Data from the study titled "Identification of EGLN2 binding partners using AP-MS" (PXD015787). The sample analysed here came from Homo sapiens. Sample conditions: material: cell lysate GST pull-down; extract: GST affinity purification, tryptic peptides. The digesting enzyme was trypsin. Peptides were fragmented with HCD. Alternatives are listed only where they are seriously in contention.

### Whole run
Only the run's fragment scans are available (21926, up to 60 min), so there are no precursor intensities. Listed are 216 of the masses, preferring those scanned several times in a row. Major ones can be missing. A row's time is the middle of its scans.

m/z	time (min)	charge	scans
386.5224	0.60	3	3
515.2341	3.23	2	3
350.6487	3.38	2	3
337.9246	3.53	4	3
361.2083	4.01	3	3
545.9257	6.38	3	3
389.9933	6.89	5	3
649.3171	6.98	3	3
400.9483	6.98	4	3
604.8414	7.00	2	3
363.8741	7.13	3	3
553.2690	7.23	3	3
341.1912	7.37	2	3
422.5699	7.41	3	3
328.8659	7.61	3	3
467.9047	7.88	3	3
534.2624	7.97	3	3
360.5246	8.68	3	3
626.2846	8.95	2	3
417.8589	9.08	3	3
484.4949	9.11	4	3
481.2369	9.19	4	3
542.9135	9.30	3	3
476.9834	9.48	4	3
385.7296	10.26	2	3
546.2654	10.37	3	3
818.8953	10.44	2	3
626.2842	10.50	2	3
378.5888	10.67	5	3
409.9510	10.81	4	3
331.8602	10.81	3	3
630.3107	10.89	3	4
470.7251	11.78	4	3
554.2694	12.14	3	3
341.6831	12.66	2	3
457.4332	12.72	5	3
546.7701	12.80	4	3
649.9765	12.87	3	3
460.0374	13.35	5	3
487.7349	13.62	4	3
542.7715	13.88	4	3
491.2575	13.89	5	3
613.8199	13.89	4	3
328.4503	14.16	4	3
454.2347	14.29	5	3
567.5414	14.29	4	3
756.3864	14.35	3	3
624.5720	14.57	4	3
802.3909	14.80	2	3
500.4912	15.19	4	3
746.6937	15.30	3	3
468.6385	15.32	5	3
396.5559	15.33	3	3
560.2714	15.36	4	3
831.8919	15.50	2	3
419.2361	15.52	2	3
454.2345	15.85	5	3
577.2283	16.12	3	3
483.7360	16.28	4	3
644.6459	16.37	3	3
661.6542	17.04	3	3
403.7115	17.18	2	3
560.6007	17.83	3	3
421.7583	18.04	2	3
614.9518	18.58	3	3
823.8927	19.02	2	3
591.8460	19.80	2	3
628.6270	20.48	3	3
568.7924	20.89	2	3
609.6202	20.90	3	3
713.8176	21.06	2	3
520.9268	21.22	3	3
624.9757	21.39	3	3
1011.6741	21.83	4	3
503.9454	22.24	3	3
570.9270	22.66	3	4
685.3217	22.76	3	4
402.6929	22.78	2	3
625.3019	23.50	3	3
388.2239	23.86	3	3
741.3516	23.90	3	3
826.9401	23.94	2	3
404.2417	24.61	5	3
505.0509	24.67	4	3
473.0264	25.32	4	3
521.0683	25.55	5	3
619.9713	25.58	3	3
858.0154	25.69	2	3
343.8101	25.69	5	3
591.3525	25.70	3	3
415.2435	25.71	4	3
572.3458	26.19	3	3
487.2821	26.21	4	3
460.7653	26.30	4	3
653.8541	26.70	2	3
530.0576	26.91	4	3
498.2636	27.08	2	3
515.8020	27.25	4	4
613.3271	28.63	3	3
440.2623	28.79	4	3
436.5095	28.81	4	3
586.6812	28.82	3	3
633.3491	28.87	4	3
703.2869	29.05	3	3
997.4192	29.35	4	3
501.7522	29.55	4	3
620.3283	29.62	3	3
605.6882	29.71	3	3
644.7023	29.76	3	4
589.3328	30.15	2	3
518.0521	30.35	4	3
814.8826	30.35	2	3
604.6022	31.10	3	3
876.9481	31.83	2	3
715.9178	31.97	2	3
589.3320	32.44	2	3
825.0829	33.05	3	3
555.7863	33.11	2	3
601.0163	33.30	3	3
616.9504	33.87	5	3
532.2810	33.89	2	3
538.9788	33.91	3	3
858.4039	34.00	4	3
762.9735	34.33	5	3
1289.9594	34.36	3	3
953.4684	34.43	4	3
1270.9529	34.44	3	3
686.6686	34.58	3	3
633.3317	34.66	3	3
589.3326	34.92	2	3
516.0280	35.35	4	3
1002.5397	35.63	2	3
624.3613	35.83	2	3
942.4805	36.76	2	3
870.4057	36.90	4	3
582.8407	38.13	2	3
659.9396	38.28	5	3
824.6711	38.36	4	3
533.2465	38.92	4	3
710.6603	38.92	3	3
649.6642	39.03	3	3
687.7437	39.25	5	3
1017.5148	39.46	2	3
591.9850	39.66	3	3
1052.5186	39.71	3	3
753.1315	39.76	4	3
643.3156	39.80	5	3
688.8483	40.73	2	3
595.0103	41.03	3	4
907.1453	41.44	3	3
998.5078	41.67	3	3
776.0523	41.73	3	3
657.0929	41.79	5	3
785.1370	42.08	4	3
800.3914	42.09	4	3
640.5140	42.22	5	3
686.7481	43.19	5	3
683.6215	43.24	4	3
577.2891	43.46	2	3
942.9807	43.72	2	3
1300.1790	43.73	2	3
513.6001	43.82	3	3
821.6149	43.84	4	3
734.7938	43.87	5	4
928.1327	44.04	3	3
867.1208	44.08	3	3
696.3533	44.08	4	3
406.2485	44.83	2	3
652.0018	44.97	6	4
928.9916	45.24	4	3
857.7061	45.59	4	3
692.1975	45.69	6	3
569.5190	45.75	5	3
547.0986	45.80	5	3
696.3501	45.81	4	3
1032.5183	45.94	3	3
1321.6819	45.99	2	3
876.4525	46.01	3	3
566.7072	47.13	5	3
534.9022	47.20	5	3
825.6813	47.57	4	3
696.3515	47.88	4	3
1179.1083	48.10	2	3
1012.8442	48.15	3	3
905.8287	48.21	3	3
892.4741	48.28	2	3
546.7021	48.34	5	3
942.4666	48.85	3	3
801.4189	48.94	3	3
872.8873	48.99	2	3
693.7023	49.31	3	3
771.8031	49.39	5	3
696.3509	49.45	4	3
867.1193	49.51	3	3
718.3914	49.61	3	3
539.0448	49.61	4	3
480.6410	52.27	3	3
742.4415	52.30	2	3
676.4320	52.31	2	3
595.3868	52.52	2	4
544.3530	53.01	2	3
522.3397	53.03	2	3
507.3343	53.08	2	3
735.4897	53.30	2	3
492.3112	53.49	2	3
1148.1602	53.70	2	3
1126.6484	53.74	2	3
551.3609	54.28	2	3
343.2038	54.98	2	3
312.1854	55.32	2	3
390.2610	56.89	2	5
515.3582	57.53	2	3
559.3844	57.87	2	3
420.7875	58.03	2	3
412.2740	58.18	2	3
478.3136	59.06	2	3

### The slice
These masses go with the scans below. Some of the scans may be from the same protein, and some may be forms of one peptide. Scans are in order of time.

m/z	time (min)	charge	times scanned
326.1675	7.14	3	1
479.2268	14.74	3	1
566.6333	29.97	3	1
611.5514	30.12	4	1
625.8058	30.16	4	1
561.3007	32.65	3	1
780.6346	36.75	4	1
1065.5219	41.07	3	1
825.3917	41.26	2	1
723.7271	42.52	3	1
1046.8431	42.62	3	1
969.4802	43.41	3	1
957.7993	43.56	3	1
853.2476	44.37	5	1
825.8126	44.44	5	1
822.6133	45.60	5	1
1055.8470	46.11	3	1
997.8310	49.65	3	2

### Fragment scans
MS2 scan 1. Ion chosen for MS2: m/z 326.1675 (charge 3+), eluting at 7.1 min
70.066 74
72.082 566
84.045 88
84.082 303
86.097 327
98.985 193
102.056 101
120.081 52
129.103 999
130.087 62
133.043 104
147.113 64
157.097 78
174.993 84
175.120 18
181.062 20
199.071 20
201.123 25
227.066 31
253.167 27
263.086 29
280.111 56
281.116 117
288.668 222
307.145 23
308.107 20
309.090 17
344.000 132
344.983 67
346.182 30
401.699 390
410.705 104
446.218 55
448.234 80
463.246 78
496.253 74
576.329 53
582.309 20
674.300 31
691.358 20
Rank 1: GVEDLRC[Carbamidomethyl]K
Conf.: firm, 99%
Protein: Glutathione S-transferase P (GSTP1, P09211)
Identified fragments:
  147.113 y(1)
  307.145 y(2)
  463.246 y(3)
  576.329 y(4)
  288.668 y(4)(2+)
  691.358 y(5)
  346.182 y(5)(2+)
  410.705 y(6)(2+)
  157.097 b(2)
  130.087 y(1)-17
  446.218 y(3)-17
  401.699 y(6)-18(2+)
  129.103 a(2)
  72.082 V immonium
  84.045 E-18 immonium
  84.082 K-17 immonium
  86.097 L/I immonium
  102.056 E immonium
  133.043 C(cam) immonium

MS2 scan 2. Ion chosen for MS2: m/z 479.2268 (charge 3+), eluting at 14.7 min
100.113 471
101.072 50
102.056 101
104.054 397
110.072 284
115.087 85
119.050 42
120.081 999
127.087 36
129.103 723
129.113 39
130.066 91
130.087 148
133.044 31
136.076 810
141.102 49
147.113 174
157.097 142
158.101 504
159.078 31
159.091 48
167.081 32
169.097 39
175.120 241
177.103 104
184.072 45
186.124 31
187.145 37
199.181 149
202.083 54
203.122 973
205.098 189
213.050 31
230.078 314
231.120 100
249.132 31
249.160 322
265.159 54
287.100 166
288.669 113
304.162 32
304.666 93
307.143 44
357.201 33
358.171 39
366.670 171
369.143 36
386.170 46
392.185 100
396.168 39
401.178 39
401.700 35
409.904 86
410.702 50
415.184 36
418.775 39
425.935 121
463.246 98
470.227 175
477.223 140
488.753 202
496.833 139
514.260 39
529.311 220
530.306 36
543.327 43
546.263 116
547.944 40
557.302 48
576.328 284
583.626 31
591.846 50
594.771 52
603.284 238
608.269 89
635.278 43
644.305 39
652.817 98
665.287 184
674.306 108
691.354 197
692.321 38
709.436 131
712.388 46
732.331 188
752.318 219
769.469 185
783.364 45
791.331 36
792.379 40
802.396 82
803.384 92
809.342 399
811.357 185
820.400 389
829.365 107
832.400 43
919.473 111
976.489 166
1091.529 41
Against scan 1, the neutral mass is about 459.18 Da heavier. Recurring here: scan 1's y(1), y(2), y(3), y(4), y(4)(2+), y(5) and y(6)(2+).
Rank 1: MVNDGVEDLRC[Carbamidomethyl]K
Conf.: firm, 99%
Protein: Glutathione S-transferase P (GSTP1, P09211)
Identified fragments:
  147.113 y(1)
  307.143 y(2)
  463.246 y(3)
  576.328 y(4)
  288.669 y(4)(2+)
  691.354 y(5)
  820.400 y(6)
  410.702 y(6)(2+)
  919.473 y(7)
  976.489 y(8)
  488.753 y(8)(2+)
  1091.529 y(9)
  546.263 y(9)(2+)
  603.284 y(10)(2+)
  652.817 y(11)(2+)
  231.120 b(2)
  129.103 y(1)-18
  130.087 y(1)-17
  802.396 y(6)-18
  803.384 y(6)-17
  401.700 y(6)-18(2+)
  594.771 y(10)-17(2+)
  644.305 y(11)-17(2+)
  203.122 a(2)
  287.100 int(NDG)
  386.170 int(VNDG)
  514.260 int(EDLR)
  102.056 E immonium
  104.054 M immonium
  129.113 R immonium
  133.044 C(cam) immonium

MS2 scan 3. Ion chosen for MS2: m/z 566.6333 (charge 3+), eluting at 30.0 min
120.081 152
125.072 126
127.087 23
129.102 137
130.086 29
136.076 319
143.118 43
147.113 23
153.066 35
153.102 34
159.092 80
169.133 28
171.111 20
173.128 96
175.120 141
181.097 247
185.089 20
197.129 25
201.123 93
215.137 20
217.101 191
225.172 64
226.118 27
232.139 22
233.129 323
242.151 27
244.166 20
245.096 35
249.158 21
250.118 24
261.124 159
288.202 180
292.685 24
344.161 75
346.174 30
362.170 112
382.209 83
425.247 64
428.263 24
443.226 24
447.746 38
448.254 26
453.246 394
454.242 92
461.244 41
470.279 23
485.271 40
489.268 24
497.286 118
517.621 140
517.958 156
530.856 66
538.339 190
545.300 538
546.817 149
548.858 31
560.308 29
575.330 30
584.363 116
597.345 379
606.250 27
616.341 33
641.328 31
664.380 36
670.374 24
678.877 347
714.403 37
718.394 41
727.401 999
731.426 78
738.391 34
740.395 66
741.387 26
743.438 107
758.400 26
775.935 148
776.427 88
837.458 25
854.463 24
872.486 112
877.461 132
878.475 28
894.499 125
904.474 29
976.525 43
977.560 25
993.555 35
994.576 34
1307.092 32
Rank 1: M[Oxidation]PPYTVVYFPVRGR
Conf.: firm, 99%
Protein: Glutathione S-transferase P (GSTP1, P09211)
Identified fragments:
  175.120 y(1)
  232.139 y(2)
  584.363 y(5)
  292.685 y(5)(2+)
  731.426 y(6)
  894.499 y(7)
  447.746 y(7)(2+)
  993.555 y(8)
  497.286 y(8)(2+)
  546.817 y(9)(2+)
  597.345 y(10)(2+)
  678.877 y(11)(2+)
  727.401 y(12)(2+)
  485.271 y(12)(3+)
  775.935 y(13)(2+)
  517.621 y(13)(3+)
  245.096 b(2)
  606.250 b(5)
  470.279 y(4)-17
  714.403 y(6)-17
  877.461 y(7)-17
  976.525 y(8)-17
  670.374 y(11)-17(2+)
  718.394 y(12)-18(2+)
  181.097 b(2)-64
  641.328 b(6)-64
  740.395 b(7)-64
  217.101 a(2)
  545.300 precursor-64(3+)
  169.133 int(PV-28)
  173.128 int(TV-28)
  197.129 int(PV)
  201.123 int(TV)
  233.129 int(PY-28)
  261.124 int(PY)
  344.161 int(PYT-18)
  362.170 int(PYT)
  560.308 int(PYTVV)
  120.081 F immonium
  136.076 Y immonium
  517.958 y(13)(3+) isotope

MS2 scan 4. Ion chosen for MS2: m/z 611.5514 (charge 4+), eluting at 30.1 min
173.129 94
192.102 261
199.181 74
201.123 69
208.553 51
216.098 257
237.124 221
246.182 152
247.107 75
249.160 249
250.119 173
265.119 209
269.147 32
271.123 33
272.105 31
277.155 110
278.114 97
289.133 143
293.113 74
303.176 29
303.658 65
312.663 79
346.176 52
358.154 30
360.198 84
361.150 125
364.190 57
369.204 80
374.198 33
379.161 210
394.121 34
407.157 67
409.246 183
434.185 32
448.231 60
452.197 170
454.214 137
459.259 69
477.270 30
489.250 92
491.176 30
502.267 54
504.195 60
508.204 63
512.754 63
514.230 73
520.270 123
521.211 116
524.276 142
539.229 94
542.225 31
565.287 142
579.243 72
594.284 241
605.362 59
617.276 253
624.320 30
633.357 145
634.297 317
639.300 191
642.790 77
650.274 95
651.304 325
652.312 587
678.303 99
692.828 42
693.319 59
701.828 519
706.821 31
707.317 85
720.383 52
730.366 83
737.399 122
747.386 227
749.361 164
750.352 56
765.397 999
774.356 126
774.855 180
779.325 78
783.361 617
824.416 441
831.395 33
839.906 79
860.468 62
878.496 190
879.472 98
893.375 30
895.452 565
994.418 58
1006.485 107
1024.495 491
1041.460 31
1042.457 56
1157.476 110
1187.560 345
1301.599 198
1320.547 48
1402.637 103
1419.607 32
Rank 1: C[Carbamidomethyl]KYISLIYTNYEAGKDDYVK
Conf.: firm, 99%
Protein: Glutathione S-transferase P (GSTP1, P09211)
Identified fragments:
  246.182 y(2)
  409.246 y(3)
  524.276 y(4)
  639.300 y(5)
  824.416 y(7)
  895.452 y(8)
  448.231 y(8)(2+)
  1024.495 y(9)
  512.754 y(9)(2+)
  1187.560 y(10)
  594.284 y(10)(2+)
  1301.599 y(11)
  651.304 y(11)(2+)
  701.828 y(12)(2+)
  783.361 y(13)(2+)
  839.906 y(14)(2+)
  289.133 b(2)
  452.197 b(3)
  565.287 b(4)
  652.312 b(5)
  765.397 b(6)
  1006.485 y(9)-18
  642.790 y(11)-17(2+)
  692.828 y(12)-18(2+)
  693.319 y(12)-17(2+)
  774.356 y(13)-18(2+)
  774.855 y(13)-17(2+)
  831.395 y(14)-17(2+)
  271.123 b(2)-18
  272.105 b(2)-17
  434.185 b(3)-18
  634.297 b(5)-18
  747.386 b(6)-18
  374.198 b(6)-18(2+)
  860.468 b(7)-18
  624.320 a(5)
  737.399 a(6)
  173.129 int(IS-28)
  201.123 int(IS)
  216.098 int(TN)
  237.124 int(YT-28)
  247.107 int(YT-18)
  249.160 int(YI-28)
  250.119 int(NY-28)
  265.119 int(YT)
  277.155 int(YI)
  278.114 int(NY)
  293.113 int(YE)
  346.176 int(YIS-18)
  361.150 int(YTN-18)
  364.190 int(YIS)
  379.161 int(YTN)
  407.157 int(NYE)
  477.270 int(YISL)
  508.204 int(TNYE)
  542.225 int(YTNY)

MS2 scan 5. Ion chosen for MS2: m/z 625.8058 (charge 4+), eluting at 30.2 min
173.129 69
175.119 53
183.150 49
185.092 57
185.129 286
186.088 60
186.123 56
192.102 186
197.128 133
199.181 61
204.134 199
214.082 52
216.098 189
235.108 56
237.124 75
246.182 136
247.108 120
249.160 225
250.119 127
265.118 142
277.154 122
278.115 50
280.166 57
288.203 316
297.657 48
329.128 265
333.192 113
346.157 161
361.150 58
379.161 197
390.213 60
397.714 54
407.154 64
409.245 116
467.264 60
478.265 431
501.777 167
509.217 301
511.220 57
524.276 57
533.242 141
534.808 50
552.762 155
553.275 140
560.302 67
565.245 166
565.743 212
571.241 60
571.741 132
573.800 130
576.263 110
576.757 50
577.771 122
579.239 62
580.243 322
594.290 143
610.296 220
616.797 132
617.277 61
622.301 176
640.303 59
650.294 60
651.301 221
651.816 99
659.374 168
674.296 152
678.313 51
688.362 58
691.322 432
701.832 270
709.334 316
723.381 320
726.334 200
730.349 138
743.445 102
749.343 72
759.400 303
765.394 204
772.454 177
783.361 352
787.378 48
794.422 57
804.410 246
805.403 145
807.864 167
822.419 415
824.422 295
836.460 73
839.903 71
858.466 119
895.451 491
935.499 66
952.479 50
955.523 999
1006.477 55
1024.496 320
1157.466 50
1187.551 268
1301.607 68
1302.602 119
Relative to scan 4, this peptide measures about 57.02 Da heavier. Recurring here: that scan's y(9), y(10), y(10)(2+), y(11), y(11)(2+), y(12)(2+), y(13)(2+) and y(14)(2+). Moved by the same mass: that scan's b(2) to 346.157, b(3) to 509.217, b(4) to 622.301, b(5) to 709.334, b(6) to 822.419.
Rank 1: [Carbamidomethyl]-C[Carbamidomethyl]KYISLIYTNYEAGKDDYVK
Conf.: tentative, 50%
Lower-ranked matches: C[Carbamidomethyl]K[Carbamidomethyl]YISLIYTNYEAGKDDYVK [speculative, 20%]
The doubt is over which residue is modified.
Protein: Glutathione S-transferase P (GSTP1, P09211), if the peptide is right
Identified fragments for the leading candidate:
  246.182 y(2)
  409.245 y(3)
  524.276 y(4)
  824.422 y(7)
  895.451 y(8)
  1024.496 y(9)
  1187.551 y(10)
  594.290 y(10)(2+)
  1301.607 y(11)
  651.301 y(11)(2+)
  701.832 y(12)(2+)
  783.361 y(13)(2+)
  839.903 y(14)(2+)
  346.157 b(2)
  509.217 b(3)
  622.301 b(4)
  709.334 b(5)
  822.419 b(6)
  935.499 b(7)
  1006.477 y(9)-18
  329.128 b(2)-17
  691.322 b(5)-18
  804.410 b(6)-18
  805.403 b(6)-17
  730.349 b(11)-17(2+)
  794.422 a(6)
  361.150 int(YTN-18)
  379.161 int(YTN)
  407.154 int(NYE)

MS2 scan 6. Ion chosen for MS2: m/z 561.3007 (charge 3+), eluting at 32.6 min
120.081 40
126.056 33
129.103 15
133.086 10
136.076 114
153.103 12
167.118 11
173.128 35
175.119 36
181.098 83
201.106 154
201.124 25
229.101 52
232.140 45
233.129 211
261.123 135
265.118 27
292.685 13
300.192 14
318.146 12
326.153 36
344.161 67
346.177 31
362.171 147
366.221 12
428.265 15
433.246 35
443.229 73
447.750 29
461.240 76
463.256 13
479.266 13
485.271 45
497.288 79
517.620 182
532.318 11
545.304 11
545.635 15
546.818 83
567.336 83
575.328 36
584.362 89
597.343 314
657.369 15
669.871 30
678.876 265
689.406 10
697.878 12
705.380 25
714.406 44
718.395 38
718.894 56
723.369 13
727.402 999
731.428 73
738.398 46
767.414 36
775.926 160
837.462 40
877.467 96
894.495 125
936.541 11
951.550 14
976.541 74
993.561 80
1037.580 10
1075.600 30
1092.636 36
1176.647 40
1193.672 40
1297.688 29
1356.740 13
Against scan 3, this peptide measures about 16.00 Da lighter. Shared peaks include that scan's y(8)(2+), y(9)(2+), y(10)(2+), y(11)(2+), y(12)(2+), y(12)(3+), y(13)(2+) and y(13)(3+). Moved by the same mass: that scan's b(2) to 229.101.
Rank 1: MPPYTVVYFPVRGR
Conf.: firm, 99%
Protein: Glutathione S-transferase P (GSTP1, P09211)
Identified fragments:
  175.119 y(1)
  232.140 y(2)
  584.362 y(5)
  292.685 y(5)(2+)
  731.428 y(6)
  366.221 y(6)(2+)
  894.495 y(7)
  447.750 y(7)(2+)
  993.561 y(8)
  497.288 y(8)(2+)
  1092.636 y(9)
  546.818 y(9)(2+)
  1193.672 y(10)
  597.343 y(10)(2+)
  1356.740 y(11)
  678.876 y(11)(2+)
  727.402 y(12)(2+)
  485.271 y(12)(3+)
  775.926 y(13)(2+)
  517.620 y(13)(3+)
  229.101 b(2)
  326.153 b(3)
  567.336 y(5)-17
  714.406 y(6)-17
  877.467 y(7)-17
  976.541 y(8)-17
  1075.600 y(9)-17
  1176.647 y(10)-17
  669.871 y(11)-18(2+)
  718.395 y(12)-18(2+)
  718.894 y(12)-17(2+)
  767.414 y(13)-17(2+)
  201.106 a(2)
  173.128 int(TV-28)
  201.124 int(TV)
  233.129 int(PY-28)
  261.123 int(PY)
  265.118 int(YT)
  300.192 int(TVV)
  344.161 int(PYT-18)
  362.171 int(PYT)
  461.240 int(PYTV)
  463.256 int(YTVV)
  723.369 int(PYTVVY)
  120.081 F immonium
  136.076 Y immonium

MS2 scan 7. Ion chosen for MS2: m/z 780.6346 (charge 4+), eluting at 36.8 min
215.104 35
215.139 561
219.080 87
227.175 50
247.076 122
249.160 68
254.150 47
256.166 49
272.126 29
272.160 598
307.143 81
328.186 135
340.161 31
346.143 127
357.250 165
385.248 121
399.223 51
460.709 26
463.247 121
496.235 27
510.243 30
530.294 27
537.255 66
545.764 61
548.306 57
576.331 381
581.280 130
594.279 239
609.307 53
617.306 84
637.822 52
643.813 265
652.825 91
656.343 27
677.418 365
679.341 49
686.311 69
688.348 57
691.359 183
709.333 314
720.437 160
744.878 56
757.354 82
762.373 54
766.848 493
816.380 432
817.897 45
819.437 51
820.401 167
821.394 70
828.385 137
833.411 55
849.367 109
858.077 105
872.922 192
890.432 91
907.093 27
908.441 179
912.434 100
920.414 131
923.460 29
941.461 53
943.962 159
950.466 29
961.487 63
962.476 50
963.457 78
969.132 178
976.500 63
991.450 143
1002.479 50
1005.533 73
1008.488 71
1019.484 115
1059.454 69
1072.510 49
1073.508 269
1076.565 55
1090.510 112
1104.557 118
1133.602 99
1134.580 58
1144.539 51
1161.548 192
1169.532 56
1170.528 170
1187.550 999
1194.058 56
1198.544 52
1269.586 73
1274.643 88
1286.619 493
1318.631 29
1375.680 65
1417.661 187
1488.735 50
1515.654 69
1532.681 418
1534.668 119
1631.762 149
Against scan 2, this peptide measures about 1683.85 Da heavier. Shared peaks include scan 2's y(2), y(3), y(4), y(5) and y(6).
Rank 1: TLGLYGKDQQEAALVDMVND[Dehydrated]GVEDLRC[Carbamidomethyl]K
Conf.: good, 85%
Protein: Glutathione S-transferase P (GSTP1, P09211)
Identified fragments:
  307.143 y(2)
  463.247 y(3)
  576.331 y(4)
  691.359 y(5)
  820.401 y(6)
  1073.508 y(9)
  537.255 y(9)(2+)
  1187.550 y(10)
  594.279 y(10)(2+)
  1286.619 y(11)
  643.813 y(11)(2+)
  1417.661 y(12)
  709.333 y(12)(2+)
  1532.681 y(13)
  766.848 y(13)(2+)
  1631.762 y(14)
  816.380 y(14)(2+)
  872.922 y(15)(2+)
  908.441 y(16)(2+)
  943.962 y(17)(2+)
  1008.488 y(18)(2+)
  1194.058 y(21)(2+)
  858.077 y(23)(3+)
  912.434 y(24)(3+)
  969.132 y(26)(3+)
  215.139 b(2)
  272.160 b(3)
  385.248 b(4)
  548.306 b(5)
  976.500 b(9)
  1104.557 b(10)
  617.306 b(11)(2+)
  652.825 b(12)(2+)
  1375.680 b(13)
  688.348 b(13)(2+)
  1072.510 b(20)(2+)
  1169.532 y(10)-18
  1170.528 y(10)-17
  1269.586 y(11)-17
  1515.654 y(13)-17
  254.150 b(3)-18
  530.294 b(5)-18
  679.341 b(13)-18(2+)
  357.250 a(4)
  215.104 int(VD)
  219.080 int(DM-28)
  247.076 int(DM)
  256.166 int(AAL)
  272.126 int(EAA)
  328.186 int(LVD)
  346.143 int(VDM)
  399.223 int(ALVD)

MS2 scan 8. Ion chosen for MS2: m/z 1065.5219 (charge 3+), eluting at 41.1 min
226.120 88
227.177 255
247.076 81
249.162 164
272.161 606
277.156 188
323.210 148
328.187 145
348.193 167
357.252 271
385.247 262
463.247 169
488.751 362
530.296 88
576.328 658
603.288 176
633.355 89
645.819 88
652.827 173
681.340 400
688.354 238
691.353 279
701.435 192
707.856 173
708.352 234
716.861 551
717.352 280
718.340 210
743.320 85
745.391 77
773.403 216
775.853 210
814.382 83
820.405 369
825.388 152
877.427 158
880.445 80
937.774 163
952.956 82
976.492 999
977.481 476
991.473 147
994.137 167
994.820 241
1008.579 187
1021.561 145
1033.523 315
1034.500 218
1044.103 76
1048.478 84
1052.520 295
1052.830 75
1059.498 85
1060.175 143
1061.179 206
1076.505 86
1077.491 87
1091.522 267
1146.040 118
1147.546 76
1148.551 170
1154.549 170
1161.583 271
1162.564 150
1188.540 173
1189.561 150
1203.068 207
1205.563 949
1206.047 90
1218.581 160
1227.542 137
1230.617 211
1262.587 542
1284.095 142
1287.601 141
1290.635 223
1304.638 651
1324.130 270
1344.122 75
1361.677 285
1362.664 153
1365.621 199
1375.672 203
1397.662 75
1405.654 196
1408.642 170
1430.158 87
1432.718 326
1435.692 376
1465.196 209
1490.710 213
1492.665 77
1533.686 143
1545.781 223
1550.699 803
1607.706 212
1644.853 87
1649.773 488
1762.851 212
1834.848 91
Against scan 7, the neutral mass is about 75.03 Da heavier. Recurring here: scan 7's b(3), b(4), y(3), y(4), y(5) and y(6).
Rank 1: TLGLYGK[Carbamidomethyl]DQQEAALVDMVNDGVEDLRC[Carbamidomethyl]K
Conf.: fair, 65%
Lower-ranked matches: TLGLYGKD[Carbamidomethyl]QQEAALVDMVNDGVEDLRC[Carbamidomethyl]K [speculative, 5%]
The doubt is over which residue is modified.
Protein: Glutathione S-transferase P (GSTP1, P09211), if the peptide is right
Identified fragments for the leading candidate:
  463.247 y(3)
  576.328 y(4)
  691.353 y(5)
  820.405 y(6)
  976.492 y(8)
  488.751 y(8)(2+)
  1091.522 y(9)
  1205.563 y(10)
  603.288 y(10)(2+)
  1304.638 y(11)
  652.827 y(11)(2+)
  1435.692 y(12)
  718.340 y(12)(2+)
  1550.699 y(13)
  775.853 y(13)(2+)
  1649.773 y(14)
  825.388 y(14)(2+)
  1762.851 y(15)
  952.956 y(17)(2+)
  1203.068 y(21)(2+)
  1324.130 y(23)(2+)
  1405.654 y(24)(2+)
  1490.710 y(26)(2+)
  272.161 b(3)
  385.247 b(4)
  1033.523 b(9)
  1161.583 b(10)
  1290.635 b(11)
  645.819 b(11)(2+)
  1361.677 b(12)
  681.340 b(12)(2+)
  1432.718 b(13)
  716.861 b(13)(2+)
  1545.781 b(14)
  773.403 b(14)(2+)
  1644.853 b(15)
  880.445 b(16)(2+)
  1052.520 b(19)(2+)
  1188.540 y(10)-17
  1287.601 y(11)-17
  1533.686 y(13)-17
  530.296 b(5)-18
  707.856 b(13)-18(2+)
  708.352 b(13)-17(2+)
  357.252 a(4)
  1059.498 precursor-18(3+)
  247.076 int(DM)
  249.162 int(LY-28)
  277.156 int(LY)
  328.187 int(LVD)

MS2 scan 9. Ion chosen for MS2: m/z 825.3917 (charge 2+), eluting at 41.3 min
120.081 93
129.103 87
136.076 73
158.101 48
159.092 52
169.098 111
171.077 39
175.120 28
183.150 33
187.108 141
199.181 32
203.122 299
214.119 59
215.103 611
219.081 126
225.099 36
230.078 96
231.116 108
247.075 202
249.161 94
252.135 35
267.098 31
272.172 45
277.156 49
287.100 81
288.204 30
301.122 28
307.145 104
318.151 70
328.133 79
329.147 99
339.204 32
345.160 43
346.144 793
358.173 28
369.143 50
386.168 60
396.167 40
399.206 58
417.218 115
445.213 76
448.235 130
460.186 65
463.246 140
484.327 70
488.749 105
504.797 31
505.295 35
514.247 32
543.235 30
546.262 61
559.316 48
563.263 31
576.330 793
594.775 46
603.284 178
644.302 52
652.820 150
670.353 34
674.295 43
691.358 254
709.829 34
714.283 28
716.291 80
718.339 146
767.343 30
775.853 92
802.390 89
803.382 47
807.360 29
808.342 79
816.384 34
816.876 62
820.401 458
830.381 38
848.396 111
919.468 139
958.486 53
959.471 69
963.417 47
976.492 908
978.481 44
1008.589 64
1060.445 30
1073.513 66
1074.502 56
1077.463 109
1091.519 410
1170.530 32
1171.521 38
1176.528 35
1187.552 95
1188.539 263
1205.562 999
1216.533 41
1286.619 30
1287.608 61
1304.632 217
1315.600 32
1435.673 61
Against scan 2, the neutral mass is about 214.11 Da heavier. Recurring here: that scan's y(6), y(7), y(8), y(8)(2+), y(9), y(9)(2+), y(10)(2+) and y(11)(2+).
Rank 1: VDMVNDGVEDLRC[Carbamidomethyl]K
Conf.: good, 90%
Protein: Glutathione S-transferase P (GSTP1, P09211)
Identified fragments:
  307.145 y(2)
  463.246 y(3)
  576.330 y(4)
  691.358 y(5)
  820.401 y(6)
  919.468 y(7)
  976.492 y(8)
  488.749 y(8)(2+)
  1091.519 y(9)
  546.262 y(9)(2+)
  1205.562 y(10)
  603.284 y(10)(2+)
  1304.632 y(11)
  652.820 y(11)(2+)
  1435.673 y(12)
  718.339 y(12)(2+)
  775.853 y(13)(2+)
  215.103 b(2)
  346.144 b(3)
  445.213 b(4)
  830.381 b(8)
  129.103 y(1)-18
  802.390 y(6)-18
  803.382 y(6)-17
  958.486 y(8)-18
  959.471 y(8)-17
  1073.513 y(9)-18
  1074.502 y(9)-17
  1187.552 y(10)-18
  1188.539 y(10)-17
  594.775 y(10)-17(2+)
  1286.619 y(11)-18
  1287.608 y(11)-17
  644.302 y(11)-17(2+)
  709.829 y(12)-17(2+)
  767.343 y(13)-17(2+)
  328.133 b(3)-18
  714.283 b(7)-17
  187.108 a(2)
  318.151 a(3)
  417.218 a(4)
  816.384 precursor-18(2+)
  816.876 precursor-17(2+)
  203.122 int(MV-28)
  214.119 int(VN)
  219.081 int(DM-28)
  230.078 int(ND)
  231.116 int(MV)
  247.075 int(DM)
  287.100 int(NDG)
  329.147 int(VND)
  345.160 int(MVN)
  386.168 int(VNDG)
  460.186 int(DMVN)

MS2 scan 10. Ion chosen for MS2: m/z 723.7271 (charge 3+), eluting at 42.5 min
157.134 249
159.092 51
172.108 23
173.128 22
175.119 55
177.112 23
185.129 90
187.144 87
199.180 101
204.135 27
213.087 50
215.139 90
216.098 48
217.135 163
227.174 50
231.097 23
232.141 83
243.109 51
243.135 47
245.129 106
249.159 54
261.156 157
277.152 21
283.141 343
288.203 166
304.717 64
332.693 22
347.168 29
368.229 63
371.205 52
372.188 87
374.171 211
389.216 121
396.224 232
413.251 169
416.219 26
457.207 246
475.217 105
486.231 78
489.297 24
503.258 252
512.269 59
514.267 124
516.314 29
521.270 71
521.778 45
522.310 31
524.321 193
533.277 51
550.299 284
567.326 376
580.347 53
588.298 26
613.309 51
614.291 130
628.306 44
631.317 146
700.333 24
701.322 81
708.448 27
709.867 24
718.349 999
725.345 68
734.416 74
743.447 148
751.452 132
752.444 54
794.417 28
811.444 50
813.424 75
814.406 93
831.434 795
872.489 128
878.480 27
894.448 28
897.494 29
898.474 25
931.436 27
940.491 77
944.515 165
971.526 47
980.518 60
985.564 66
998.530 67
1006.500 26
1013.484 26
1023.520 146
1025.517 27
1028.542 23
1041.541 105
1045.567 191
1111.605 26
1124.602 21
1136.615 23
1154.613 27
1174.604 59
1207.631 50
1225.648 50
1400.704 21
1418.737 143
Rank 1: ALPGQLK[Carbamyl]PFETLLSQNQGGK
Conf.: good, 90%
Protein: Glutathione S-transferase P (GSTP1, P09211)
Identified fragments:
  204.135 y(2)
  261.156 y(3)
  389.216 y(4)
  503.258 y(5)
  631.317 y(6)
  718.349 y(7)
  831.434 y(8)
  416.219 y(8)(2+)
  944.515 y(9)
  1045.567 y(10)
  1174.604 y(11)
  1418.737 y(13)
  709.867 y(13)(2+)
  185.129 b(2)
  580.347 b(6)
  751.452 b(7)
  1124.602 b(10)
  1225.648 b(11)
  371.205 y(4)-18
  372.188 y(4)-17
  486.231 y(5)-17
  614.291 y(6)-17
  700.333 y(7)-18
  701.322 y(7)-17
  813.424 y(8)-18
  814.406 y(8)-17
  1028.542 y(10)-17
  1400.704 y(13)-18
  734.416 b(7)-17
  157.134 a(2)
  187.144 int(TL-28)
  199.180 int(LL-28)
  213.087 int(ET-18)
  215.139 int(TL)
  216.098 int(SQ)
  217.135 int(PF-28)
  227.174 int(LL)
  231.097 int(ET)
  243.109 int(QN)
  245.129 int(PF)
  283.141 int(PGQ)
  374.171 int(PFE)
  396.224 int(LPGQ)
  413.251 int(QLK[Carbamyl])
  475.217 int(PFET)
  567.326 int(PGQLK[Carbamyl])

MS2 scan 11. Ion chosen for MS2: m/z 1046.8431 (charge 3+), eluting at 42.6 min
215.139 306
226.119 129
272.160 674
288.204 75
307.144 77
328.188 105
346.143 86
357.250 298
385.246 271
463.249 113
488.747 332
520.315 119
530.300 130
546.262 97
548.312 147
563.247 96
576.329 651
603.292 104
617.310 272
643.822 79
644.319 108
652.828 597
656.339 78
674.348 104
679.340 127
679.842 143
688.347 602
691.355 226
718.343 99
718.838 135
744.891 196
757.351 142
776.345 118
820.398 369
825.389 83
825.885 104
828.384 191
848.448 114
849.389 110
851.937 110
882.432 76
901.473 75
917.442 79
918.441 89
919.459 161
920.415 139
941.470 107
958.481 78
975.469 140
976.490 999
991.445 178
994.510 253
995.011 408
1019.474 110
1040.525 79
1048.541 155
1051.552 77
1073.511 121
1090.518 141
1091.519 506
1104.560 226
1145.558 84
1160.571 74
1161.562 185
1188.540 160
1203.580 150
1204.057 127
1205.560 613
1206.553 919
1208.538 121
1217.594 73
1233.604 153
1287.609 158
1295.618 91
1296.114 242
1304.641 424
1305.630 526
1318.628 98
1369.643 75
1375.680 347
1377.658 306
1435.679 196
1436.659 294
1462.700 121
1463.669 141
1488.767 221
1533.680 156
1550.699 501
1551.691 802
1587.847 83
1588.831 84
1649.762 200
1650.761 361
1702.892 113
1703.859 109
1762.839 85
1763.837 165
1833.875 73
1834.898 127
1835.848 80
Against scan 7, the neutral mass is about 19.00 Da heavier. Recurring here: that scan's b(12)(2+), b(13), b(13)(2+), y(2), y(3), y(4), y(5) and y(6). Moved by the same mass, divided by the ion's charge: that scan's y(10) to 1206.553, y(11) to 1305.630, y(12) to 1436.659, y(12)(2+) to 718.838, y(13) to 1551.691.
Rank 1: TLGLYGKDQQEAALVDMVN[Deamidated]DGVEDLRC[Carbamidomethyl]K
Conf.: good, 95%
Protein: Glutathione S-transferase P (GSTP1, P09211)
Identified fragments:
  307.144 y(2)
  463.249 y(3)
  576.329 y(4)
  691.355 y(5)
  820.398 y(6)
  919.459 y(7)
  488.747 y(8)(2+)
  1091.519 y(9)
  546.262 y(9)(2+)
  1206.553 y(10)
  1305.630 y(11)
  1436.659 y(12)
  718.838 y(12)(2+)
  1551.691 y(13)
  776.345 y(13)(2+)
  1650.761 y(14)
  825.885 y(14)(2+)
  1763.837 y(15)
  882.432 y(15)(2+)
  1834.898 y(16)
  1296.114 y(23)(2+)
  1377.658 y(24)(2+)
  1462.700 y(26)(2+)
  975.469 y(26)(3+)
  215.139 b(2)
  272.160 b(3)
  385.246 b(4)
  548.312 b(5)
  848.448 b(8)
  976.490 b(9)
  1104.560 b(10)
  1233.604 b(11)
  617.310 b(11)(2+)
  1304.641 b(12)
  652.828 b(12)(2+)
  1375.680 b(13)
  688.347 b(13)(2+)
  1488.767 b(14)
  744.891 b(14)(2+)
  1587.847 b(15)
  1702.892 b(16)
  851.937 b(16)(2+)
  1833.875 b(17)
  917.442 b(17)(2+)
  901.473 y(7)-18
  1073.511 y(9)-18
  1188.540 y(10)-18
  1533.680 y(13)-18
  530.300 b(5)-18
  958.481 b(9)-18
  1287.609 b(12)-17
  643.822 b(12)-18(2+)
  644.319 b(12)-17(2+)
  679.340 b(13)-18(2+)
  679.842 b(13)-17(2+)
  357.250 a(4)
  520.315 a(5)
  328.188 int(LVD)
  346.143 int(VDM)

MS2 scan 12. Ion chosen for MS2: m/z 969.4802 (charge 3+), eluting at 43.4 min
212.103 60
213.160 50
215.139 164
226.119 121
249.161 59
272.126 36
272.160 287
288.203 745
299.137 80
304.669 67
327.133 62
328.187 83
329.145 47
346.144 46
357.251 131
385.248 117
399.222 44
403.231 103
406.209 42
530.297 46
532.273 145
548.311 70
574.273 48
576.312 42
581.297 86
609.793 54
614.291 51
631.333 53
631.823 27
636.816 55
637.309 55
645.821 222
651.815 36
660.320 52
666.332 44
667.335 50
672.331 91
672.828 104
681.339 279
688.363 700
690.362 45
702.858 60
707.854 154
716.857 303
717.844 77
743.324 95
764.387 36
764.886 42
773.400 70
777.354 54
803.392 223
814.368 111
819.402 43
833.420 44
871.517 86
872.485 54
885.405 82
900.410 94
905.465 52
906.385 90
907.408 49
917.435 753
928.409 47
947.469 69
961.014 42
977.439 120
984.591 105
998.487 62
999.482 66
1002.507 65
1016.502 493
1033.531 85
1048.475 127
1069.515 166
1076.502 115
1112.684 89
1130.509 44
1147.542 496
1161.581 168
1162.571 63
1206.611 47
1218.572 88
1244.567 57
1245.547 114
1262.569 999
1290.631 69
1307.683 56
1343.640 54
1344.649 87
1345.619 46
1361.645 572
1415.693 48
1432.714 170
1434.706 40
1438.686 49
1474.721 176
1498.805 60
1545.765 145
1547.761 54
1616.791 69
Rank 1: TLGLYGK[Carbamidomethyl]DQQEAALVDMVNDGVEDLR
Conf.: tentative, 45%
Lower-ranked matches: TLGLYGKD[Carbamidomethyl]QQEAALVDMVNDGVEDLR [speculative, 25%]
The doubt is over which residue is modified.
Protein: Glutathione S-transferase P (GSTP1, P09211), if the peptide is right
Identified fragments for the leading candidate:
  288.203 y(2)
  403.231 y(3)
  532.273 y(4)
  631.333 y(5)
  688.363 y(6)
  803.392 y(7)
  917.435 y(8)
  1016.502 y(9)
  1147.542 y(10)
  574.273 y(10)(2+)
  1262.569 y(11)
  1474.721 y(13)
  1616.791 y(15)
  215.139 b(2)
  272.160 b(3)
  385.248 b(4)
  548.311 b(5)
  905.465 b(8)
  1033.531 b(9)
  1161.581 b(10)
  581.297 b(10)(2+)
  1290.631 b(11)
  645.821 b(11)(2+)
  681.339 b(12)(2+)
  1432.714 b(13)
  716.857 b(13)(2+)
  773.400 b(14)(2+)
  900.410 y(8)-17
  998.487 y(9)-18
  999.482 y(9)-17
  1130.509 y(10)-17
  1244.567 y(11)-18
  1245.547 y(11)-17
  530.297 b(5)-18
  636.816 b(11)-18(2+)
  637.309 b(11)-17(2+)
  1344.649 b(12)-17
  672.331 b(12)-18(2+)
  672.828 b(12)-17(2+)
  1415.693 b(13)-17
  707.854 b(13)-18(2+)
  764.387 b(14)-18(2+)
  764.886 b(14)-17(2+)
  357.251 a(4)
  213.160 int(LV)
  272.126 int(EAA)
  328.187 int(LVD)
  329.145 int(QEA)
  346.144 int(VDM)
  399.222 int(ALVD)
  406.209 int(YGK[Carbamidomethyl])

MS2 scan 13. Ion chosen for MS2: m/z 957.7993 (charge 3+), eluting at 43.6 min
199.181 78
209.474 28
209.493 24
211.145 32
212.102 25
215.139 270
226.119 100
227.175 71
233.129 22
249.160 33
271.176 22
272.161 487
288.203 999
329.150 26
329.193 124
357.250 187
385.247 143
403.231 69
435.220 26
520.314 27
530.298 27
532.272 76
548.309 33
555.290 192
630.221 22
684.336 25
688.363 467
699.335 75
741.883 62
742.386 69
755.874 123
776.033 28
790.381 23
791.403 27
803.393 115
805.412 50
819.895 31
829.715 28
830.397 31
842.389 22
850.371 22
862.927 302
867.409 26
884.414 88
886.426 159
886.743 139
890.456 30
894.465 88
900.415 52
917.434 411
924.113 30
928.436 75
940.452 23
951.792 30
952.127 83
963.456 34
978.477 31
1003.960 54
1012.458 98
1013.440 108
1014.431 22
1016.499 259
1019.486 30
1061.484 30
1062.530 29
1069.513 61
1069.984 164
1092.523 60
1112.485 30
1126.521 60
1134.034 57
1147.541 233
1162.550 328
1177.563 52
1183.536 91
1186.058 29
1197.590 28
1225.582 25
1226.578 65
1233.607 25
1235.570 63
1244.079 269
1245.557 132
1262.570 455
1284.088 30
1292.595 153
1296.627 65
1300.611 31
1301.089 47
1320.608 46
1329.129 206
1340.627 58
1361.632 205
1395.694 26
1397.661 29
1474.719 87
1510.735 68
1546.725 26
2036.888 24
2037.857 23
Rank 1: no reliable match

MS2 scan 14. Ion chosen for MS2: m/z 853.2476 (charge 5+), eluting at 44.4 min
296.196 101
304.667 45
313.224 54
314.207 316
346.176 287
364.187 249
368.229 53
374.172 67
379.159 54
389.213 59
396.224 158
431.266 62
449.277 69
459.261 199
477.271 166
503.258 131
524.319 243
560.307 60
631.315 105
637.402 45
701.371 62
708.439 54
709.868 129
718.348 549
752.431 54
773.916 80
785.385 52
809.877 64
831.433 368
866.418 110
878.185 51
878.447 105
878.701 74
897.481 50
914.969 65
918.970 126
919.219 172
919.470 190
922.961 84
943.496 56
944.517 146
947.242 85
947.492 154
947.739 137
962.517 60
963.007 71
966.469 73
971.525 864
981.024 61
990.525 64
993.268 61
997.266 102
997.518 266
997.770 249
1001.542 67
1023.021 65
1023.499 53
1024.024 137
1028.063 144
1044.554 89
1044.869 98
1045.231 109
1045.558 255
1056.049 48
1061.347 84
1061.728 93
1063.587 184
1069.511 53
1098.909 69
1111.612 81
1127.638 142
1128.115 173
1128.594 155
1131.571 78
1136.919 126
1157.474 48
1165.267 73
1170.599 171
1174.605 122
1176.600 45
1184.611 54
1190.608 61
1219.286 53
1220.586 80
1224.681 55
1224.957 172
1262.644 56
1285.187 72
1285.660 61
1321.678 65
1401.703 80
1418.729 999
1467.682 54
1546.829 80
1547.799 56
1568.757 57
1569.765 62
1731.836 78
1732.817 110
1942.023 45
Against scan 10, this peptide measures about 2093.04 Da heavier. Recurring here: that scan's y(6), y(7), y(8), y(9), y(10), y(11), y(13) and y(13)(2+).
Rank 1: YISLIYTNYEAGKDDYVKALPGQLKPFETLLSQNQGGK
Conf.: firm, 99%
Protein: Glutathione S-transferase P (GSTP1, P09211)
Identified fragments:
  389.213 y(4)
  503.258 y(5)
  631.315 y(6)
  718.348 y(7)
  831.433 y(8)
  944.517 y(9)
  1045.558 y(10)
  1174.605 y(11)
  1321.678 y(12)
  1418.729 y(13)
  709.868 y(13)(2+)
  1546.829 y(14)
  773.916 y(14)(2+)
  1942.023 y(18)
  971.525 y(18)(2+)
  1028.063 y(19)(2+)
  1063.587 y(20)(2+)
  1127.638 y(21)(2+)
  1001.542 y(28)(3+)
  1044.554 y(29)(3+)
  1098.909 y(30)(3+)
  1136.919 y(31)(3+)
  1170.599 y(32)(3+)
  1224.957 y(33)(3+)
  1262.644 y(34)(3+)
  364.187 b(3)
  477.271 b(4)
  1131.571 b(9)
  1401.703 y(13)-17
  962.517 y(18)-18(2+)
  963.007 y(18)-17(2+)
  346.176 b(3)-18
  459.261 b(4)-18
  449.277 a(4)
  296.196 int(ISL-18)
  313.224 int(KAL)
  314.207 int(ISL)
  374.172 int(PFE)
  379.159 int(YTN)
  396.224 int(LPGQ)
  524.319 int(PGQLK)

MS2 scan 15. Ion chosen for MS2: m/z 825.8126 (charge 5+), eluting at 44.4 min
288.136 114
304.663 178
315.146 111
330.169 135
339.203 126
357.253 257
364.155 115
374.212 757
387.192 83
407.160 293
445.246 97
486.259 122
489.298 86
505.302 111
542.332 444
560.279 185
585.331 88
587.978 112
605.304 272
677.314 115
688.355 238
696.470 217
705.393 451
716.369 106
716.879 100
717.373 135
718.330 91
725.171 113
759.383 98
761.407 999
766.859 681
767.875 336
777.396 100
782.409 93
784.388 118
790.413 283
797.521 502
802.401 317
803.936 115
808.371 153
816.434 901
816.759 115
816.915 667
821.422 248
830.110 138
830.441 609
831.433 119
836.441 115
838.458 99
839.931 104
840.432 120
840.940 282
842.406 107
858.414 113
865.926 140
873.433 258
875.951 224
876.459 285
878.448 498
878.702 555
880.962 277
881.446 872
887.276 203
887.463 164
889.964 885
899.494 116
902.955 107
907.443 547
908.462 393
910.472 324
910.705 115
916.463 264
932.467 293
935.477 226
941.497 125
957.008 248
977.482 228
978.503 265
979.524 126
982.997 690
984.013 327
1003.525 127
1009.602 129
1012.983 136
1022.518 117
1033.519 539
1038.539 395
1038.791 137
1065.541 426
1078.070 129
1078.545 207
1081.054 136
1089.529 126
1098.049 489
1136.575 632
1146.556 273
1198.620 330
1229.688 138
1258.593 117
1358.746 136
Rank 1: M[Oxidation]LLADQGQSWKEEVVTVETWQEGSLKASC[Carbamidomethyl]LYGQLPK
Conf.: firm, 99%
Protein: Glutathione S-transferase P (GSTP1, P09211)
Identified fragments:
  357.253 y(3)
  542.332 y(5)
  705.393 y(6)
  978.503 y(8)
  1065.541 y(9)
  1136.575 y(10)
  761.407 y(14)(2+)
  889.964 y(16)(2+)
  982.997 y(17)(2+)
  1033.519 y(18)(2+)
  1098.049 y(19)(2+)
  1146.556 y(30)(3+)
  374.212 b(3)
  445.246 b(4)
  560.279 b(5)
  766.859 b(13)(2+)
  865.926 b(15)(2+)
  916.463 b(16)(2+)
  688.355 y(6)-17
  816.915 y(15)-18(2+)
  880.962 y(16)-18(2+)
  881.446 y(16)-17(2+)
  1089.529 y(19)-17(2+)
  907.443 b(16)-18(2+)
  288.136 int(TW)
  315.146 int(WQ)
  330.169 int(TVE)
  339.203 int(QLP)
  486.259 int(KEEV)

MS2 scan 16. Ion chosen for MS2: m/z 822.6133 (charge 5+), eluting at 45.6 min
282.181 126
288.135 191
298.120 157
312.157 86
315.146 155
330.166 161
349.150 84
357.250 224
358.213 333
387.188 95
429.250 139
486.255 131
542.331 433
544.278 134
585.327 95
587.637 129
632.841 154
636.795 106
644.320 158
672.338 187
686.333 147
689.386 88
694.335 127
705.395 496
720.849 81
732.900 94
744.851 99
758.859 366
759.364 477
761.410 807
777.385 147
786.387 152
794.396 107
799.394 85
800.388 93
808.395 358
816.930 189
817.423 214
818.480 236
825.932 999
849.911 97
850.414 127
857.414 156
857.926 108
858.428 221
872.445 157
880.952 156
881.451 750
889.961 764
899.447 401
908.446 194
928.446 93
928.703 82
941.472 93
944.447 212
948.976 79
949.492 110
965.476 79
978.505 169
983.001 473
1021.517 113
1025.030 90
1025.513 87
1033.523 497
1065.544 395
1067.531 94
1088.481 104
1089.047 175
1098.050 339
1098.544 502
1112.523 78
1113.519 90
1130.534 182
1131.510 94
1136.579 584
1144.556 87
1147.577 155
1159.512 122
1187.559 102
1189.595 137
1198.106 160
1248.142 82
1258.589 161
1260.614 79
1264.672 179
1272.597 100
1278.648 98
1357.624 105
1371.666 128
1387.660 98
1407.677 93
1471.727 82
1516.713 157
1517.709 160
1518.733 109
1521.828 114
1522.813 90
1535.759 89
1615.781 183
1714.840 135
Against scan 15, the neutral mass is about 16.00 Da lighter. The peaks in common include scan 15's y(8), y(9), y(10), y(14)(2+), y(16)(2+), y(17)(2+), y(18)(2+) and y(19)(2+). Moved by the same mass, divided by the ion's charge: that scan's b(3) to 358.213, b(4) to 429.250, b(5) to 544.278, b(13)(2+) to 758.859, b(15)(2+) to 857.926.
Rank 1: MLLADQGQSWKEEVVTVETWQEGSLKASC[Carbamidomethyl]LYGQLPK
Conf.: firm, 99%
Protein: Glutathione S-transferase P (GSTP1, P09211)
Identified fragments:
  357.250 y(3)
  542.331 y(5)
  705.395 y(6)
  818.480 y(7)
  978.505 y(8)
  1065.544 y(9)
  1136.579 y(10)
  1264.672 y(11)
  632.841 y(11)(2+)
  689.386 y(12)(2+)
  732.900 y(13)(2+)
  1521.828 y(14)
  761.410 y(14)(2+)
  825.932 y(15)(2+)
  889.961 y(16)(2+)
  983.001 y(17)(2+)
  1033.523 y(18)(2+)
  1098.050 y(19)(2+)
  1147.577 y(20)(2+)
  1198.106 y(21)(2+)
  358.213 b(3)
  429.250 b(4)
  544.278 b(5)
  672.338 b(6)
  857.414 b(8)
  944.447 b(9)
  1130.534 b(10)
  1387.660 b(12)
  694.335 b(12)(2+)
  1516.713 b(13)
  758.859 b(13)(2+)
  1615.781 b(14)
  808.395 b(14)(2+)
  1714.840 b(15)
  857.926 b(15)(2+)
  908.446 b(16)(2+)
  816.930 y(15)-18(2+)
  817.423 y(15)-17(2+)
  880.952 y(16)-18(2+)
  881.451 y(16)-17(2+)
  1089.047 y(19)-18(2+)
  1189.595 y(21)-17(2+)
  1112.523 b(10)-18
  1113.519 b(10)-17
  799.394 b(14)-18(2+)
  899.447 b(16)-18(2+)
  948.976 b(17)-18(2+)
  288.135 int(TW)
  312.157 int(TVE-18)
  315.146 int(WQ)
  330.166 int(TVE)
  349.150 int(YGQ)
  387.188 int(KEE)
  486.255 int(KEEV)
  759.364 b(13)(2+) isotope
  858.428 b(15)(2+) isotope
  1098.544 y(19)(2+) isotope
  1517.709 b(13) isotope

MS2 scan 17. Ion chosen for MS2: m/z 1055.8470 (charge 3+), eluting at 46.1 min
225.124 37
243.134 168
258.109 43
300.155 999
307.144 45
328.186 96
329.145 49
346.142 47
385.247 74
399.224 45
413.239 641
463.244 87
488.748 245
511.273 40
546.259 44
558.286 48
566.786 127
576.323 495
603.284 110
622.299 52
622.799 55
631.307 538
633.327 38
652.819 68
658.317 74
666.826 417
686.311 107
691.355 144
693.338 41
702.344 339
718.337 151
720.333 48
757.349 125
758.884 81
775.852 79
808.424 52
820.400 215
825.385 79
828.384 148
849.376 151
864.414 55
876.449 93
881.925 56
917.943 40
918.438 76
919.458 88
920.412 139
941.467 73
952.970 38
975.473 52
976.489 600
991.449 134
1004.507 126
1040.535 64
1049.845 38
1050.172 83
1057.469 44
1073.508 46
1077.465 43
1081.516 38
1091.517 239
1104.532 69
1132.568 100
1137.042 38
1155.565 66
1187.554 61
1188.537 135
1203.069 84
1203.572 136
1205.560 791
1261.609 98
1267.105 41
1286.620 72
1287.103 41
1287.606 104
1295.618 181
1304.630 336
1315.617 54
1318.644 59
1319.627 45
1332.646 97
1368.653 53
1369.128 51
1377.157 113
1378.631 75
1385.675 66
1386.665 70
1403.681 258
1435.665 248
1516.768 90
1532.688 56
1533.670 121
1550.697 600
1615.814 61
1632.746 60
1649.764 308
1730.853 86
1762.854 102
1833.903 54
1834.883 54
Against scan 11, the neutral mass is about 27.01 Da heavier. Shared peaks include scan 11's y(2), y(3), y(5), y(6), y(8)(2+), y(9) and y(9)(2+).
Rank 1: [Formyl]-TLGLYGKDQQEAALVDMVNDGVEDLRC[Carbamidomethyl]K
Conf.: good, 85%
Protein: Glutathione S-transferase P (GSTP1, P09211)
Identified fragments:
  307.144 y(2)
  463.244 y(3)
  691.355 y(5)
  820.400 y(6)
  976.489 y(8)
  488.748 y(8)(2+)
  1091.517 y(9)
  546.259 y(9)(2+)
  1205.560 y(10)
  603.284 y(10)(2+)
  1304.630 y(11)
  652.819 y(11)(2+)
  1435.665 y(12)
  718.337 y(12)(2+)
  1550.697 y(13)
  775.852 y(13)(2+)
  1649.764 y(14)
  825.385 y(14)(2+)
  1762.854 y(15)
  881.925 y(15)(2+)
  952.970 y(17)(2+)
  1081.516 y(19)(2+)
  1203.069 y(21)(2+)
  1267.105 y(22)(2+)
  1377.157 y(24)(2+)
  243.134 b(2)
  300.155 b(3)
  413.239 b(4)
  633.327 b(6)
  876.449 b(8)
  1004.507 b(9)
  1132.568 b(10)
  566.786 b(10)(2+)
  1261.609 b(11)
  631.307 b(11)(2+)
  1332.646 b(12)
  666.826 b(12)(2+)
  1403.681 b(13)
  702.344 b(13)(2+)
  1516.768 b(14)
  758.884 b(14)(2+)
  808.424 b(15)(2+)
  1730.853 b(16)
  1073.508 y(9)-18
  1187.554 y(10)-18
  1188.537 y(10)-17
  1286.620 y(11)-18
  1287.606 y(11)-17
  1532.688 y(13)-18
  1533.670 y(13)-17
  1632.746 y(14)-17
  1137.042 y(20)-17(2+)
  225.124 b(2)-18
  622.299 b(11)-18(2+)
  622.799 b(11)-17(2+)
  1315.617 b(12)-17
  658.317 b(12)-17(2+)
  1385.675 b(13)-18
  1386.665 b(13)-17
  693.338 b(13)-18(2+)
  385.247 a(4)
  1049.845 precursor-18(3+)
  1050.172 precursor-17(3+)
  258.109 int(QE)
  328.186 int(LVD)
  329.145 int(QEA)
  346.142 int(VDM)
  399.224 int(ALVD)
  1203.572 y(21)(2+) isotope

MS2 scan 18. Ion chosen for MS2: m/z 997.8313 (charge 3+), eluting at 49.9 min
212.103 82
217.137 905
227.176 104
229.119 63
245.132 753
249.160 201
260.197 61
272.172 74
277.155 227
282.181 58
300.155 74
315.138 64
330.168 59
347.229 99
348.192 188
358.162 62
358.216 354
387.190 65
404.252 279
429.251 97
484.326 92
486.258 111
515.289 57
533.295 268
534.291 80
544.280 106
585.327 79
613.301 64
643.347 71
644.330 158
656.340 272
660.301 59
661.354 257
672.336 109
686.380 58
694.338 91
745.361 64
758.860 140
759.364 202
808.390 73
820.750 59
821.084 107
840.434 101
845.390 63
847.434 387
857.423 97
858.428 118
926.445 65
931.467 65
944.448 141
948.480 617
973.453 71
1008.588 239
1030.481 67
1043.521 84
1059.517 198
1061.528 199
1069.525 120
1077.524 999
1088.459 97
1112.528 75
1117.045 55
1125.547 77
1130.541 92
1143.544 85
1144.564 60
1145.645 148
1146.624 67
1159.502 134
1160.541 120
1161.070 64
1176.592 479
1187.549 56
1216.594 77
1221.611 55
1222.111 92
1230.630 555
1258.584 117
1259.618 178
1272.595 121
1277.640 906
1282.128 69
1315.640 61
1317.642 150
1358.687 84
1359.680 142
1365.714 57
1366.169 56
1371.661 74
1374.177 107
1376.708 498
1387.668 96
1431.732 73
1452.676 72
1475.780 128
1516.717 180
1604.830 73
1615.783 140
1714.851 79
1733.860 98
Against scan 16, the neutral mass is about 1117.56 Da lighter. The peaks in common include that scan's b(10), b(12), b(12)(2+), b(13), b(13)(2+), b(14), b(14)(2+) and b(15).
Rank 1: MLLADQGQSWKEEVVTVETWQEGSLK
Conf.: firm, 99%
Protein: Glutathione S-transferase P (GSTP1, P09211)
Identified fragments:
  260.197 y(2)
  347.229 y(3)
  404.252 y(4)
  533.295 y(5)
  661.354 y(6)
  847.434 y(7)
  948.480 y(8)
  1077.524 y(9)
  1176.592 y(10)
  1277.640 y(11)
  1376.708 y(12)
  1475.780 y(13)
  1604.830 y(14)
  1733.860 y(15)
  1282.128 y(22)(2+)
  1317.642 y(23)(2+)
  1374.177 y(24)(2+)
  245.132 b(2)
  358.216 b(3)
  429.251 b(4)
  544.280 b(5)
  672.336 b(6)
  857.423 b(8)
  944.448 b(9)
  1130.541 b(10)
  1387.668 b(12)
  694.338 b(12)(2+)
  1516.717 b(13)
  758.860 b(13)(2+)
  1615.783 b(14)
  808.390 b(14)(2+)
  1714.851 b(15)
  515.289 y(5)-18
  643.347 y(6)-18
  644.330 y(6)-17
  1059.517 y(9)-18
  1259.618 y(11)-18
  1358.687 y(12)-18
  1359.680 y(12)-17
  858.428 y(15)-18(2+)
  926.445 b(9)-18
  1112.528 b(10)-18
  217.137 a(2)
  227.176 int(LL)
  229.119 int(EV)
  300.155 int(LAD)
  330.168 int(TVE)
  358.162 int(EEV)
  387.190 int(KEE)
  486.258 int(KEEV)
  759.364 b(13)(2+) isotope

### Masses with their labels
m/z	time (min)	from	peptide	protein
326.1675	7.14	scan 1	GVEDLRC[Carbamidomethyl]K	GSTP1
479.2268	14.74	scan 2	MVNDGVEDLRC[Carbamidomethyl]K	GSTP1
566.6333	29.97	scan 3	M[Oxidation]PPYTVVYFPVRGR	GSTP1
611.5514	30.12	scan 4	C[Carbamidomethyl]KYISLIYTNYEAGKDDYVK	GSTP1
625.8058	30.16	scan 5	[Carbamidomethyl]-C[Carbamidomethyl]KYISLIYTNYEAGKDDYVK (uncertain)	GSTP1, if the peptide is right
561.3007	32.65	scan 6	MPPYTVVYFPVRGR	GSTP1
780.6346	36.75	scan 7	TLGLYGKDQQEAALVDMVND[Dehydrated]GVEDLRC[Carbamidomethyl]K	GSTP1
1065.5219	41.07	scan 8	TLGLYGK[Carbamidomethyl]DQQEAALVDMVNDGVEDLRC[Carbamidomethyl]K (uncertain)	GSTP1, if the peptide is right
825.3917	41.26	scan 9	VDMVNDGVEDLRC[Carbamidomethyl]K	GSTP1
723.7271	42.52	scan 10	ALPGQLK[Carbamyl]PFETLLSQNQGGK	GSTP1
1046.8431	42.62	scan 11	TLGLYGKDQQEAALVDMVN[Deamidated]DGVEDLRC[Carbamidomethyl]K	GSTP1
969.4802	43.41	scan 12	TLGLYGK[Carbamidomethyl]DQQEAALVDMVNDGVEDLR (only a guess)	GSTP1, if the peptide is right
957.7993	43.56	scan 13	unlabelled	-
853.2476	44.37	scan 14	YISLIYTNYEAGKDDYVKALPGQLKPFETLLSQNQGGK	GSTP1
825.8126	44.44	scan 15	M[Oxidation]LLADQGQSWKEEVVTVETWQEGSLKASC[Carbamidomethyl]LYGQLPK	GSTP1
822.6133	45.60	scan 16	MLLADQGQSWKEEVVTVETWQEGSLKASC[Carbamidomethyl]LYGQLPK	GSTP1
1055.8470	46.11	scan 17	[Formyl]-TLGLYGKDQQEAALVDMVNDGVEDLRC[Carbamidomethyl]K	GSTP1
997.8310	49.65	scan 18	MLLADQGQSWKEEVVTVETWQEGSLK	GSTP1

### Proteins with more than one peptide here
- Scans 1, 2, 3, 4, 6, 7, 9, 10, 11, 14, 15, 16, 17 and 18: 10 peptides of Glutathione S-transferase P (GSTP1, P09211). These scans cover residues 1-14, 20-55 and 76-141 of its 210 residues. Scans 5, 8 and 12 may belong here too.